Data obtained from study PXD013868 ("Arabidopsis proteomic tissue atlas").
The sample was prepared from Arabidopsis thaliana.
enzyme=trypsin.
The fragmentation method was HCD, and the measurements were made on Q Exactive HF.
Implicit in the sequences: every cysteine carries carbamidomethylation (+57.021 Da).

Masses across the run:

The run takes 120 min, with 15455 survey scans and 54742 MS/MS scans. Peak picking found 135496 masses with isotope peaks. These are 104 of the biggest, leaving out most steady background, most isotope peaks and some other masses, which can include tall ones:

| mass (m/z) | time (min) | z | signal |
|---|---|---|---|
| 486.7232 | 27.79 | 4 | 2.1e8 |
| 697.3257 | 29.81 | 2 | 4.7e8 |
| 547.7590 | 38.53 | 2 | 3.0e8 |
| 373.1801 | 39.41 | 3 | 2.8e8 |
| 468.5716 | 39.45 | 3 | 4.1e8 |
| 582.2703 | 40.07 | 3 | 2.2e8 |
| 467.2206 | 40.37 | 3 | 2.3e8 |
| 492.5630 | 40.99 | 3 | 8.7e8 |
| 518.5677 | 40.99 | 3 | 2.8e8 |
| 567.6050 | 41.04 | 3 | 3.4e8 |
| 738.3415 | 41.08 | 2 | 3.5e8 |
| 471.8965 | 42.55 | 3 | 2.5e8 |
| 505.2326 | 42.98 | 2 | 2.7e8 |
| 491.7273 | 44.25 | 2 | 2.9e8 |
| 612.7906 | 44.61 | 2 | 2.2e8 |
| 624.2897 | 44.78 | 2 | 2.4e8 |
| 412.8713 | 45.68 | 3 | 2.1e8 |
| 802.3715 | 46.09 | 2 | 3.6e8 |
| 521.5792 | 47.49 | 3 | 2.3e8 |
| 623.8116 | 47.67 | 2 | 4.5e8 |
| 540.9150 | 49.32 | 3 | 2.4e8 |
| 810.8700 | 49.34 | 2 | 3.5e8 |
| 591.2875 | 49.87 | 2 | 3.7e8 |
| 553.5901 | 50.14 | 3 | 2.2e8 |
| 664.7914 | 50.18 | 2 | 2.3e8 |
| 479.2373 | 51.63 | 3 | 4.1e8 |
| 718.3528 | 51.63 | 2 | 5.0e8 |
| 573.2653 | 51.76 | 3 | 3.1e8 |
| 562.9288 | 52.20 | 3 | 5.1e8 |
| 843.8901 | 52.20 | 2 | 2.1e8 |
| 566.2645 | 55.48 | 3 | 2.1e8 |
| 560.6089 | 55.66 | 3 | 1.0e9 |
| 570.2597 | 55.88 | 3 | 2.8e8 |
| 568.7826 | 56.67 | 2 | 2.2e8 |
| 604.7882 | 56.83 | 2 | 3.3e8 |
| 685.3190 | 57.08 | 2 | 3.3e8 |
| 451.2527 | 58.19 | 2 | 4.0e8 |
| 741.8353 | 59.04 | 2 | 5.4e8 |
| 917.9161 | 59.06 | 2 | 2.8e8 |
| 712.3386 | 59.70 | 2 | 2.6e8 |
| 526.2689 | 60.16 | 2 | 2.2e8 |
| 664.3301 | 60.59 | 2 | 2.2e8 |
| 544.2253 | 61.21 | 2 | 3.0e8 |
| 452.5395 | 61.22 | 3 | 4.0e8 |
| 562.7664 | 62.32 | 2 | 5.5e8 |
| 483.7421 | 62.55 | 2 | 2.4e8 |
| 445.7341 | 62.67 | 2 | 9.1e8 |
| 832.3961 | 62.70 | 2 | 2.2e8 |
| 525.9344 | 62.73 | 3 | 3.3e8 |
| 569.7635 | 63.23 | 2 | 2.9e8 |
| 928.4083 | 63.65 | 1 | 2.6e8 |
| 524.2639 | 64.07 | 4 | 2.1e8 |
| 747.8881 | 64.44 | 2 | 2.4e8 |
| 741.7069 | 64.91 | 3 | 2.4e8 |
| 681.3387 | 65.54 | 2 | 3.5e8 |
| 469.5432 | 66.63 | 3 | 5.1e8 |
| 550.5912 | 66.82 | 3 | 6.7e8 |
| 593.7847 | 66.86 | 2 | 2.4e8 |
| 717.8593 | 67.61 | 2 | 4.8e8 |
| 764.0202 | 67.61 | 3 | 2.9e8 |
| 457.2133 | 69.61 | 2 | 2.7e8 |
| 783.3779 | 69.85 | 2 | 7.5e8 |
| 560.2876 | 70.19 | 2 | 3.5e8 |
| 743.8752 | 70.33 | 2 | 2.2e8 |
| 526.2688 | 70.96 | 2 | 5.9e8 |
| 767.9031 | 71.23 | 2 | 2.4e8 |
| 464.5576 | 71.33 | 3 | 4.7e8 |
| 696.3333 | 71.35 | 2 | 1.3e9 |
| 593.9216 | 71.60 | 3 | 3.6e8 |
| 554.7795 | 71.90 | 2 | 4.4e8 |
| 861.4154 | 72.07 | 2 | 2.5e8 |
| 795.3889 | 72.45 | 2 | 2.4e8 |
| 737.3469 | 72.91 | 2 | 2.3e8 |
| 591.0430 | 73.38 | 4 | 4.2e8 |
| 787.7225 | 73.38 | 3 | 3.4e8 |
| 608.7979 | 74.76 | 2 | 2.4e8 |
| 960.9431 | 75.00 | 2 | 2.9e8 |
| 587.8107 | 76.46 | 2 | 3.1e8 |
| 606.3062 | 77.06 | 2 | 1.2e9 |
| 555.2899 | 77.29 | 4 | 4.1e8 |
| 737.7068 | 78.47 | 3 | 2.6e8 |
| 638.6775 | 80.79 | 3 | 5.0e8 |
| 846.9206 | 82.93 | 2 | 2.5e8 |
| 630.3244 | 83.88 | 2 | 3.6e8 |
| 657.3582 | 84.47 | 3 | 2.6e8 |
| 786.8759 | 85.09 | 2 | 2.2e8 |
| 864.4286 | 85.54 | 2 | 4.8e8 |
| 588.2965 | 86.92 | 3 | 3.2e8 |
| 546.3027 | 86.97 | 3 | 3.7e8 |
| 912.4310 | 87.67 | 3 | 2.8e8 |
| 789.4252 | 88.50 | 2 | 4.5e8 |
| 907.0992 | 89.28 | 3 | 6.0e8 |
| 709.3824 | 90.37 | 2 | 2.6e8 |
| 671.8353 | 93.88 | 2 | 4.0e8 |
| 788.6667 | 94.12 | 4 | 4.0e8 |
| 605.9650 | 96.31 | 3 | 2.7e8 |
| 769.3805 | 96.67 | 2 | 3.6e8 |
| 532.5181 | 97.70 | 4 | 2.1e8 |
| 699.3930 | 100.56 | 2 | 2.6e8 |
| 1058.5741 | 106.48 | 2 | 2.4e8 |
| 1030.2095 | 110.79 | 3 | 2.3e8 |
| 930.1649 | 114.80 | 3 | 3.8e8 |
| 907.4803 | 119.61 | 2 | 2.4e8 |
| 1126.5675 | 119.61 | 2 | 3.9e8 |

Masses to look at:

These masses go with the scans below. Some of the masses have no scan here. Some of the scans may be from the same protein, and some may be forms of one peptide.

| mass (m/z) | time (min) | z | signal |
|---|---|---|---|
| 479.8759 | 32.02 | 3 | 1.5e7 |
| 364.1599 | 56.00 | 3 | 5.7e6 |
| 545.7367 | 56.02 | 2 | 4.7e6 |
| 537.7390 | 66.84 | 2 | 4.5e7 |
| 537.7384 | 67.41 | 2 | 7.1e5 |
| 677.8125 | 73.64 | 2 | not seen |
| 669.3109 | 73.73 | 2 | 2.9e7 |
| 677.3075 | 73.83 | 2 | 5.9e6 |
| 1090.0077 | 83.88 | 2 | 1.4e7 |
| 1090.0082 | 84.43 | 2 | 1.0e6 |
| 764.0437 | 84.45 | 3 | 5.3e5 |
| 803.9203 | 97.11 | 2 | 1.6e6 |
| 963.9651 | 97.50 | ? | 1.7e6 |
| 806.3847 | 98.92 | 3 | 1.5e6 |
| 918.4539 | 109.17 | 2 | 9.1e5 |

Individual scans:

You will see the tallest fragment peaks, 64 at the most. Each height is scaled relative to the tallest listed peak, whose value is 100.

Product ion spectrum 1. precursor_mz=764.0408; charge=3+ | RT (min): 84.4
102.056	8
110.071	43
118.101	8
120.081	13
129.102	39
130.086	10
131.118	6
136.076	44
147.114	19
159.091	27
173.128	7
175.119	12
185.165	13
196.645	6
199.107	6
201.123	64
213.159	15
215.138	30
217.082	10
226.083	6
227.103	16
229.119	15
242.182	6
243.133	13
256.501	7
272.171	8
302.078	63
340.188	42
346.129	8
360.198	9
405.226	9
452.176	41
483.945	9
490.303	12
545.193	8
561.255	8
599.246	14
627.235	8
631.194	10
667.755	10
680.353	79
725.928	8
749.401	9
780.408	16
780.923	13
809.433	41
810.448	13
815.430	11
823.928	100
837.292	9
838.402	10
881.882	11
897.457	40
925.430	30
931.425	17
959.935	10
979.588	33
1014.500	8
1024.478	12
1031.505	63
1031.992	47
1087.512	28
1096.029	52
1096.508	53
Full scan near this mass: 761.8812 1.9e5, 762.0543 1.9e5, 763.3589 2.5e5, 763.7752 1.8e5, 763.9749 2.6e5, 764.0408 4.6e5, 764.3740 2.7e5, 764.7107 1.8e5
Peptide candidates: unassigned

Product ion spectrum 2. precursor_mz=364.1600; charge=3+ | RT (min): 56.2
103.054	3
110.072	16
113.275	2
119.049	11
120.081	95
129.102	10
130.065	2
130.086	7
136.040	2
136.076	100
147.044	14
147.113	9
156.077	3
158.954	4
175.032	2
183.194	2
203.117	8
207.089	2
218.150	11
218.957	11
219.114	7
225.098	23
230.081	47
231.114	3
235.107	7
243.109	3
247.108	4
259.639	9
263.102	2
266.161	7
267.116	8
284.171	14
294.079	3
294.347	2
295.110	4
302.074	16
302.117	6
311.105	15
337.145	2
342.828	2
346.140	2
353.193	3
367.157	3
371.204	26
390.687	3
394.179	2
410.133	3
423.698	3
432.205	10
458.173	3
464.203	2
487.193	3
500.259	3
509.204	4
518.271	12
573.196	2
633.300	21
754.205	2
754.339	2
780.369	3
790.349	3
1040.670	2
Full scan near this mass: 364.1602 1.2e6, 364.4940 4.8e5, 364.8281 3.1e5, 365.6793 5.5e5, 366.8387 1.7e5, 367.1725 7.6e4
Peptide candidates:
#1 YM[Oxidation]FDFSHK [secure]
Fragment matches:
147.113 → y1 +K
284.171 → y2 +H
371.204 → y3 +S
518.271 → y4 +F
259.639 → y4^2
633.300 → y5 +D
780.369 → y6 +F
390.687 → y6^2
464.203 → y7^2 +M[Oxidation]
311.105 → b2 +YM[Oxidation]
458.173 → b3 +F
573.196 → b4 +D
129.102 → y1-H2O
130.086 → y1-NH3
266.161 → y2-H2O
353.193 → y3-H2O
500.259 → y4-H2O
432.205 → y7-CH4SO^2
247.108 → b2-CH4SO
394.179 → b3-CH4SO
509.204 → b4-CH4SO
342.828 → precursor-CH4SO^3
207.089 → int(SH-H2O)
225.098 → int(SH)
235.107 → int(FS)
263.102 → int(FD)
267.116 → int(M[Oxidation]F-CO)
295.110 → int(M[Oxidation]F)
487.193 → int(DFSH)
110.072 → imm H
120.081 → imm F
136.076 → imm Y

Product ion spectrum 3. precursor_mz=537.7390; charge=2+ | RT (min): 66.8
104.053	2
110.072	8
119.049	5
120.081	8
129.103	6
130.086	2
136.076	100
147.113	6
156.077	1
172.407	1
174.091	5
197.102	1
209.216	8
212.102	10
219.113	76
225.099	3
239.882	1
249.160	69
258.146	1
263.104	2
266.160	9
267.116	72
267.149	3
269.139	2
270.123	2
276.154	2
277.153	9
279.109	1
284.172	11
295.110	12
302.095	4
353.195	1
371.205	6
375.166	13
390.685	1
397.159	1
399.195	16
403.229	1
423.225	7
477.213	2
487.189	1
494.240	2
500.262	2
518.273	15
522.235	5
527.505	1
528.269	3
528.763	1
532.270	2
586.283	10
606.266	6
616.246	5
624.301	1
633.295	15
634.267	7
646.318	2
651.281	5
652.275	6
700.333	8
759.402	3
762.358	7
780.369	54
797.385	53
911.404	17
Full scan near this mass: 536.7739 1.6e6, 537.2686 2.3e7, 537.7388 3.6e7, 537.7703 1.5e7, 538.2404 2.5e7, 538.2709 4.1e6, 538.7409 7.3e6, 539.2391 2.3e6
Against scan 2, the neutral mass is about 15.99 Da lighter. Shared peaks include scan 2's y1, y2, y3, y4, y5, y6 and y6^2. Shifted by that mass: that scan's b2 to 295.110.
Peptide candidates:
#1 YMFDFSHK [secure]
Fragment matches:
147.113 → y1 +K
284.172 → y2 +H
371.205 → y3 +S
518.273 → y4 +F
633.295 → y5 +D
780.369 → y6 +F
390.685 → y6^2
911.404 → y7 +M
295.110 → b2 +YM
129.103 → y1-H2O
130.086 → y1-NH3
266.160 → y2-H2O
267.149 → y2-NH3
353.195 → y3-H2O
500.262 → y4-H2O
762.358 → y6-H2O
267.116 → a2
197.102 → int(SH-CO)
225.099 → int(SH)
263.104 → int(FD)
104.053 → imm M
110.072 → imm H
120.081 → imm F
136.076 → imm Y

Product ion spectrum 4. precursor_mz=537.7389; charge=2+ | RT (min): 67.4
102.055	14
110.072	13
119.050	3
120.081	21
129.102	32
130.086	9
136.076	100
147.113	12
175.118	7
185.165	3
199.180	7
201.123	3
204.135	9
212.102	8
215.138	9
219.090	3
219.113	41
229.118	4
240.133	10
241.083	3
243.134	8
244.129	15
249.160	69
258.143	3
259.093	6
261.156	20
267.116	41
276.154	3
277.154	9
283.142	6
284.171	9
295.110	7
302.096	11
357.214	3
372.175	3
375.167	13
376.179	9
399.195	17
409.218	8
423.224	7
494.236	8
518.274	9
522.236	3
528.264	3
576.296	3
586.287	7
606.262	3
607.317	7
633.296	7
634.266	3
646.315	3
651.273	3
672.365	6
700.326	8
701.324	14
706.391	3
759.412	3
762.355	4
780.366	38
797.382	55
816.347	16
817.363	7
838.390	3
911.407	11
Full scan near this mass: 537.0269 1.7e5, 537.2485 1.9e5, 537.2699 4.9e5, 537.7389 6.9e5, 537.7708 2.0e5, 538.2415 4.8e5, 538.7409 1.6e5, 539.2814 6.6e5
The same precursor as scan 3. Shared peaks include scan 3's b2, y1, y2, y4, y5, y6 and y7.
Peptide candidates:
#1 YMFDFSHK [secure]
Fragment matches:
147.113 → y1 +K
284.171 → y2 +H
518.274 → y4 +FS
633.296 → y5 +D
780.366 → y6 +F
911.407 → y7 +M
295.110 → b2 +YM
129.102 → y1-H2O
130.086 → y1-NH3
762.355 → y6-H2O
267.116 → a2
110.072 → imm H
120.081 → imm F
136.076 → imm Y

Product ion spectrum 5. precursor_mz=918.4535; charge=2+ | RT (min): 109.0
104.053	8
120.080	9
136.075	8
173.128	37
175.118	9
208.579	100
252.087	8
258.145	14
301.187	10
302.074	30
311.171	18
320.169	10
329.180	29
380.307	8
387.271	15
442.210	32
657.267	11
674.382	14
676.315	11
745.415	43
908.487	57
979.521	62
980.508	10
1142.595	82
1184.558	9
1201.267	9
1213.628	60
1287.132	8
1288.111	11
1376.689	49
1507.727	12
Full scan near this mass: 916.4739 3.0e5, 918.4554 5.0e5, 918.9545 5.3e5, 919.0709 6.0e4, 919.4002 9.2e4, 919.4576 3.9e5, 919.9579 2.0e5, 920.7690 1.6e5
Peptide candidates:
#1 SIGAMYAYAYAATDVLR [secure]
Fragment matches:
175.118 → y1 +R
387.271 → y3 +VL
674.382 → y6 +ATD
745.415 → y7 +A
908.487 → y8 +Y
979.521 → y9 +A
1142.595 → y10 +Y
1213.628 → y11 +A
1376.689 → y12 +Y
1507.727 → y13 +M
258.145 → b3 +SIG
329.180 → b4 +A
311.171 → b4-H2O
442.210 → b5-H2O
676.315 → b7-H2O
173.128 → a2
301.187 → a4
104.053 → imm M
136.075 → imm Y

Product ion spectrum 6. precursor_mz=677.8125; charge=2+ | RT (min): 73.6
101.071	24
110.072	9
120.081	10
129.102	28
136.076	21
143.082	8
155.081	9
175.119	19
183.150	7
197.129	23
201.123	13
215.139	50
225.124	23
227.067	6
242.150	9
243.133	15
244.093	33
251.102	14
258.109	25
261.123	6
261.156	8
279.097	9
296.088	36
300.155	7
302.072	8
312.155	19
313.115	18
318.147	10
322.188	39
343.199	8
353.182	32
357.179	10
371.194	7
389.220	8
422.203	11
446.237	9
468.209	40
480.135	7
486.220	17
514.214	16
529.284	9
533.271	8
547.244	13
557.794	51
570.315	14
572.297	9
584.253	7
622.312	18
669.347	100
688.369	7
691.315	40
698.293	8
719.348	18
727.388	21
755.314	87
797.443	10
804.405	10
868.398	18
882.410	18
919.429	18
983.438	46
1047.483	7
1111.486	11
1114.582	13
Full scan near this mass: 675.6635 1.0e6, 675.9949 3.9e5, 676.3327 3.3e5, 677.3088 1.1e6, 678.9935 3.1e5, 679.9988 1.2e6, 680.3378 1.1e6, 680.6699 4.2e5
Peptide candidates:
#1 ELQDIGNM[Oxidation]DFR picked at isotope +1 [secure]
Fragment matches:
175.119 → y1 +R
322.188 → y2 +F
584.253 → y4 +M[Oxidation]D
698.293 → y5 +N
755.314 → y6 +G
868.398 → y7 +I
1111.486 → y9 +QD
243.133 → b2 +EL
371.194 → b3 +Q
486.220 → b4 +D
691.315 → y6-CH4SO
804.405 → y7-CH4SO
919.429 → y8-CH4SO
1047.483 → y9-CH4SO
547.244 → y9-H2O^2
225.124 → b2-H2O
353.182 → b3-H2O
468.209 → b4-H2O
215.139 → a2
343.199 → a3
357.179 → int(LQD)
101.071 → imm Q
120.081 → imm F

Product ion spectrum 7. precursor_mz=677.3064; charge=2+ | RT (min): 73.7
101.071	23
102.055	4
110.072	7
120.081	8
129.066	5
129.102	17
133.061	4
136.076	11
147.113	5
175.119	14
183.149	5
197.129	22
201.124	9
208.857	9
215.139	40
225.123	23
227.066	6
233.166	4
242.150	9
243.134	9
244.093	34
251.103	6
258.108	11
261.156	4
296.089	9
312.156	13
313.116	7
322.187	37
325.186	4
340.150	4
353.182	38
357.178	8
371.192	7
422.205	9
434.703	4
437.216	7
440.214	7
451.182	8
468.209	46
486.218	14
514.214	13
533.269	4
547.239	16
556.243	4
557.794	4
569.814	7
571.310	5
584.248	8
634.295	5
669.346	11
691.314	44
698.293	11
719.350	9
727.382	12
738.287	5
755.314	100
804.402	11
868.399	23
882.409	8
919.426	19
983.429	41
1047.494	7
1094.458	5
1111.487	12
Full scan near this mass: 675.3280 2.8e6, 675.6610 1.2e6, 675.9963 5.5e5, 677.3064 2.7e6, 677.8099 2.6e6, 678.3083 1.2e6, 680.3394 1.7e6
Peptide candidates:
#1 ELQDIGNM[Oxidation]DFR [secure]
Fragment matches:
175.119 → y1 +R
322.187 → y2 +F
437.216 → y3 +D
584.248 → y4 +M[Oxidation]
698.293 → y5 +N
755.314 → y6 +G
868.399 → y7 +I
434.703 → y7^2
983.429 → y8 +D
1111.487 → y9 +Q
556.243 → y9^2
243.134 → b2 +EL
371.192 → b3 +Q
486.218 → b4 +D
634.295 → y5-CH4SO
691.314 → y6-CH4SO
738.287 → y6-NH3
804.402 → y7-CH4SO
919.426 → y8-CH4SO
1094.458 → y9-NH3
547.239 → y9-H2O^2
225.123 → b2-H2O
353.182 → b3-H2O
468.209 → b4-H2O
102.055 → a1
215.139 → a2
242.150 → int(LQ)
244.093 → int(QD)
357.178 → int(LQD)
101.071 → imm Q
120.081 → imm F
Looks chimeric with: AADLTYWESAAR/2 at m/z 677.32, with b3 258.108, y5 533.269, y6 719.350, y7 882.409

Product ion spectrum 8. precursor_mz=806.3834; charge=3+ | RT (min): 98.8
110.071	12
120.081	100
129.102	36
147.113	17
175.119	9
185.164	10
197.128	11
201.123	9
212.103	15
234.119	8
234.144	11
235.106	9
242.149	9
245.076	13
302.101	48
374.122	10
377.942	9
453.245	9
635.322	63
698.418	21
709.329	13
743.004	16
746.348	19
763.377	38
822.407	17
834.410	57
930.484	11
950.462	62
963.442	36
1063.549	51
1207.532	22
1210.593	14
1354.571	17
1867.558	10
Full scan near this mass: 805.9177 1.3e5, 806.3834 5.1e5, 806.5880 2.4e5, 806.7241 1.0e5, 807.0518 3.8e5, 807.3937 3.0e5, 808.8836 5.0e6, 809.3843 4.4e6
Peptide candidates:
#1 GSGEGAHILQIFDEEAQGMNSVK [probable]
Fragment matches:
147.113 → y1 +K
635.322 → y6
763.377 → y7 +Q
834.410 → y8 +A
963.442 → y9 +E
1207.532 → y11 +DE
1354.571 → y12 +F
709.329 → b8
822.407 → b9 +L
950.462 → b10 +Q
1063.549 → b11 +I
129.102 → y1-H2O
746.348 → y7-NH3
242.149 → int(LQ)
245.076 → int(DE)
110.071 → imm H
120.081 → imm F

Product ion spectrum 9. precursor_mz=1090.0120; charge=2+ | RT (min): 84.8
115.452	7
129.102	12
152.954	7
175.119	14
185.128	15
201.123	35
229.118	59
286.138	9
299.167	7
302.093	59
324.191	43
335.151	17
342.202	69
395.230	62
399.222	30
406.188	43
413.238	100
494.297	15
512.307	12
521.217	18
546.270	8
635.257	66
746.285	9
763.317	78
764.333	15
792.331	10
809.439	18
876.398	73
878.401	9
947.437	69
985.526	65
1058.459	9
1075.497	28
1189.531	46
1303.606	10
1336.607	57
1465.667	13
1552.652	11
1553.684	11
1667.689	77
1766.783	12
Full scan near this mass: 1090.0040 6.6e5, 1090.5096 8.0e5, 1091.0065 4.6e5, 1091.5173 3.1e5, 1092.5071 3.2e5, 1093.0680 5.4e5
Peptide candidates:
#1 EVLAVDSEFNQALQNDACR [secure]
Fragment matches:
175.119 → y1 +R
335.151 → y2 +C
406.188 → y3 +A
521.217 → y4 +D
635.257 → y5 +N
763.317 → y6 +Q
876.398 → y7 +L
947.437 → y8 +A
1075.497 → y9 +Q
1189.531 → y10 +N
1336.607 → y11 +F
1465.667 → y12 +E
1667.689 → y14 +DS
1766.783 → y15 +V
229.118 → b2 +EV
342.202 → b3 +L
413.238 → b4 +A
512.307 → b5 +V
1303.606 → b12
746.285 → y6-NH3
1058.459 → y9-NH3
324.191 → b3-H2O
395.230 → b4-H2O
494.297 → b5-H2O
201.123 → a2
185.128 → int(LA)
286.138 → int(AVD)
399.222 → int(LAVD)

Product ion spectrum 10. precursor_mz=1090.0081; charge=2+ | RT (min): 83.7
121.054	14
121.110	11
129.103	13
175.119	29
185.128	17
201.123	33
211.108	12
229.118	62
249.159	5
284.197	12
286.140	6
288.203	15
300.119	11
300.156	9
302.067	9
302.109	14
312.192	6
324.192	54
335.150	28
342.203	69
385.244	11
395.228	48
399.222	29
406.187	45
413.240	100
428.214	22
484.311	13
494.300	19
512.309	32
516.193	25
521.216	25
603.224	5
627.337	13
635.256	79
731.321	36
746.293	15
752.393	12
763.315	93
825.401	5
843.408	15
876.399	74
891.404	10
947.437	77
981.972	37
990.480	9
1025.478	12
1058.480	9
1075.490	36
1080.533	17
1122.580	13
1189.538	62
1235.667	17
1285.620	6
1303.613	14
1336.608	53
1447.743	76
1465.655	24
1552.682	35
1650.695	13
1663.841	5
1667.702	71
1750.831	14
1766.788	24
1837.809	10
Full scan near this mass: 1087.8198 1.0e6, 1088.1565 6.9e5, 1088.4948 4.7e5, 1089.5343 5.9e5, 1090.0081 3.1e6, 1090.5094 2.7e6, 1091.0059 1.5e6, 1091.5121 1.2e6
Same precursor as scan 9. Recurring here: that scan's y7, y8, y9, y10, y11, y12, y14 and y15.
Peptide candidates:
#1 EVLAVDSEFNQALQNDACR [secure]
Fragment matches:
175.119 → y1 +R
335.150 → y2 +C
406.187 → y3 +A
521.216 → y4 +D
635.256 → y5 +N
763.315 → y6 +Q
876.399 → y7 +L
947.437 → y8 +A
1075.490 → y9 +Q
1189.538 → y10 +N
1336.608 → y11 +F
1465.655 → y12 +E
1552.682 → y13 +S
1667.702 → y14 +D
1766.788 → y15 +V
1837.809 → y16 +A
1025.478 → y18^2 +VL
229.118 → b2 +EV
342.203 → b3 +L
413.240 → b4 +A
512.309 → b5 +V
627.337 → b6 +D
843.408 → b8 +SE
990.480 → b9 +F
1303.613 → b12 +NQA
746.293 → y6-NH3
1650.695 → y14-NH3
211.108 → b2-H2O
324.192 → b3-H2O
395.228 → b4-H2O
494.300 → b5-H2O
825.401 → b8-H2O
201.123 → a2
385.244 → a4
484.311 → a5
185.128 → int(LA)
284.197 → int(VLA)
286.140 → int(AVD)
399.222 → int(LAVD)

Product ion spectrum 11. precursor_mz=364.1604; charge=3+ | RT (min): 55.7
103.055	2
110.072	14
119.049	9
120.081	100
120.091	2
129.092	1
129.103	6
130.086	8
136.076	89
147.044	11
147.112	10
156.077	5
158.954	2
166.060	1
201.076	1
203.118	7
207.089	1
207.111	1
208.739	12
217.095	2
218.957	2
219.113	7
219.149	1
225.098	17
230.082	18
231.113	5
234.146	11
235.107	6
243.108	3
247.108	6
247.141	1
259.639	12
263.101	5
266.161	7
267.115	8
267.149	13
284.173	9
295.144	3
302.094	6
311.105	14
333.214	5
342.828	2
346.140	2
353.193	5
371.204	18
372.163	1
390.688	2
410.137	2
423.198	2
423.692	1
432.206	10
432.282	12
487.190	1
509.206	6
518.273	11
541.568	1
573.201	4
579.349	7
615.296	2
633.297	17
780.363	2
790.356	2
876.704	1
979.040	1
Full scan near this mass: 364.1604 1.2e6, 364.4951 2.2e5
Same precursor as scan 2. Recurring here: scan 2's y1, y2, y3, y4, y4^2, y5, y6 and y6^2.
Peptide candidates:
#1 YM[Oxidation]FDFSHK [secure]
Fragment matches:
147.112 → y1 +K
284.173 → y2 +H
371.204 → y3 +S
518.273 → y4 +F
259.639 → y4^2
633.297 → y5 +D
780.363 → y6 +F
390.688 → y6^2
311.105 → b2 +YM[Oxidation]
573.201 → b4 +FD
129.103 → y1-H2O
130.086 → y1-NH3
266.161 → y2-H2O
267.149 → y2-NH3
353.193 → y3-H2O
615.296 → y5-H2O
247.108 → b2-CH4SO
509.206 → b4-CH4SO
342.828 → precursor-CH4SO^3
207.089 → int(SH-H2O)
207.111 → int(FS-CO)
217.095 → int(FS-H2O)
225.098 → int(SH)
235.107 → int(FS)
263.101 → int(FD)
410.137 → int(M[Oxidation]FD)
487.190 → int(DFSH)
110.072 → imm H
120.081 → imm F
136.076 → imm Y

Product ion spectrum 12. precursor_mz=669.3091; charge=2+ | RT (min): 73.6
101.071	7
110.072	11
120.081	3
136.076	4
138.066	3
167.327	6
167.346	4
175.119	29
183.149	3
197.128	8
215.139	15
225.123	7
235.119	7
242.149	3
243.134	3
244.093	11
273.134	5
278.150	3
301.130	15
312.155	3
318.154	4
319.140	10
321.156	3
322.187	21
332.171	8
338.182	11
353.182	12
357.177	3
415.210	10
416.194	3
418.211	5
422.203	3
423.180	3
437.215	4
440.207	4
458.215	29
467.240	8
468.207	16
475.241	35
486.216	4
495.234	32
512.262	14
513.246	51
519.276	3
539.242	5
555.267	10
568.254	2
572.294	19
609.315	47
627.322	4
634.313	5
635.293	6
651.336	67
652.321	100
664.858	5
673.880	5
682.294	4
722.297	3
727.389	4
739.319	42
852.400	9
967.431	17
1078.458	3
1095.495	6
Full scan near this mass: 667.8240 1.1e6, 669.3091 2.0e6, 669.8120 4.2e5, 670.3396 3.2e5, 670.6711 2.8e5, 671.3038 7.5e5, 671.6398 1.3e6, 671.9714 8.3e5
Against scan 7, this peptide measures about 15.99 Da lighter. The peaks in common include scan 7's b2, b4, y1, y2 and y3. Shifted by that mass: scan 7's y4 to 568.254, y5 to 682.294, y6 to 739.319, y7 to 852.400, y8 to 967.431.
Peptide candidates:
#1 ELQDIGNMDFR [secure]
Fragment matches:
175.119 → y1 +R
322.187 → y2 +F
437.215 → y3 +D
568.254 → y4 +M
682.294 → y5 +N
739.319 → y6 +G
852.400 → y7 +I
967.431 → y8 +D
1095.495 → y9 +Q
243.134 → b2 +EL
486.216 → b4 +QD
722.297 → y6-NH3
1078.458 → y9-NH3
539.242 → y9-H2O^2
225.123 → b2-H2O
353.182 → b3-H2O
468.207 → b4-H2O
215.139 → a2
357.177 → int(LQD)
416.194 → int(IGNM)
101.071 → imm Q
120.081 → imm F

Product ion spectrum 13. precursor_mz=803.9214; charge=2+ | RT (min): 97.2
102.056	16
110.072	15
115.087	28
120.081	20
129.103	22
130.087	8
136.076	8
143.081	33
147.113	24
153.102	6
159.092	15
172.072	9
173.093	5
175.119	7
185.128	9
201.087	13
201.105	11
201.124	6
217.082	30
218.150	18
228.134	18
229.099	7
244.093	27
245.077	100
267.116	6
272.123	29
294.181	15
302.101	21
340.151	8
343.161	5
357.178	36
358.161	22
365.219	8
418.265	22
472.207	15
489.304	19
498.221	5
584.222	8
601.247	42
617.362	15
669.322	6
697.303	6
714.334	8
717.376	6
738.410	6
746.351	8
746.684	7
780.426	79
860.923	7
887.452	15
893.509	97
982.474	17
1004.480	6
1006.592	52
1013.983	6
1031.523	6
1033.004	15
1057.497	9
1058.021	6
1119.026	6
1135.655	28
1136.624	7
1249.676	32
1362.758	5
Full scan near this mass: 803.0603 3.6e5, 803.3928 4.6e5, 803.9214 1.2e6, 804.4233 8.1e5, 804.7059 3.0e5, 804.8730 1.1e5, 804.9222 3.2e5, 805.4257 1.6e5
Peptide candidates:
#1 DELNEIIYQASIAK [secure]
Fragment matches:
147.113 → y1 +K
218.150 → y2 +A
418.265 → y4 +SI
489.304 → y5 +A
617.362 → y6 +Q
780.426 → y7 +Y
893.509 → y8 +I
1006.592 → y9 +I
1249.676 → y11 +NE
1362.758 → y12 +L
245.077 → b2 +DE
358.161 → b3 +L
472.207 → b4 +N
601.247 → b5 +E
714.334 → b6 +I
129.103 → y1-H2O
130.087 → y1-NH3
201.124 → y2-NH3
340.151 → b3-H2O
584.222 → b5-NH3
697.303 → b6-NH3
217.082 → a2
185.128 → int(IA)
228.134 → int(LN)
244.093 → int(NE)
357.178 → int(ELN)
102.056 → imm E
136.076 → imm Y

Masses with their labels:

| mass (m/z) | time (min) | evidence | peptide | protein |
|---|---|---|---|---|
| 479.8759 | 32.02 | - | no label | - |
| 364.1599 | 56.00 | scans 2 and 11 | YM[Oxidation]FDFSHK | At1g06900 |
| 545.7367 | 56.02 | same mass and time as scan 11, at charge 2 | YM[Oxidation]FDFSHK | At1g06900 |
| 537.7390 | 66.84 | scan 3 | YMFDFSHK | At1g06900 |
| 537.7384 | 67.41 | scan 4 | YMFDFSHK | At1g06900 |
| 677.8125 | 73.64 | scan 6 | ELQDIGNM[Oxidation]DFR picked at isotope +1 | At1g06900 |
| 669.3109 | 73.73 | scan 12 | ELQDIGNMDFR | At1g06900 |
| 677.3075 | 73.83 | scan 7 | ELQDIGNM[Oxidation]DFR | At1g06900 |
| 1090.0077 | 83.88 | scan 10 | EVLAVDSEFNQALQNDACR | At1g06900 |
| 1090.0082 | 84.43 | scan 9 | EVLAVDSEFNQALQNDACR | At1g06900 |
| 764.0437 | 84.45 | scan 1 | no label | - |
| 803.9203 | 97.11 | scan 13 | DELNEIIYQASIAK | At1g06900 |
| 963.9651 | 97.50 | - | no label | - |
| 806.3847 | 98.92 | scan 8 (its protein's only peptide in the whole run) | GSGEGAHILQIFDEEAQGMNSVK | MEMB12 (rests on one peptide) |
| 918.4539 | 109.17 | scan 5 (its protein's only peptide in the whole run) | SIGAMYAYAYAATDVLR | Nucleoporin protein Ndc1-Nup protein (Q8LAF4) (rests on one peptide) |

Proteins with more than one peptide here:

- Scans 2, 3, 4, 6, 7, 9, 10, 11, 12 and 13: 4 peptides of Nardilysin-like (At1g06900, F4HNU6). These scans cover residues 203-221, 436-446, 630-643 and 945-952 of its 1024 residues.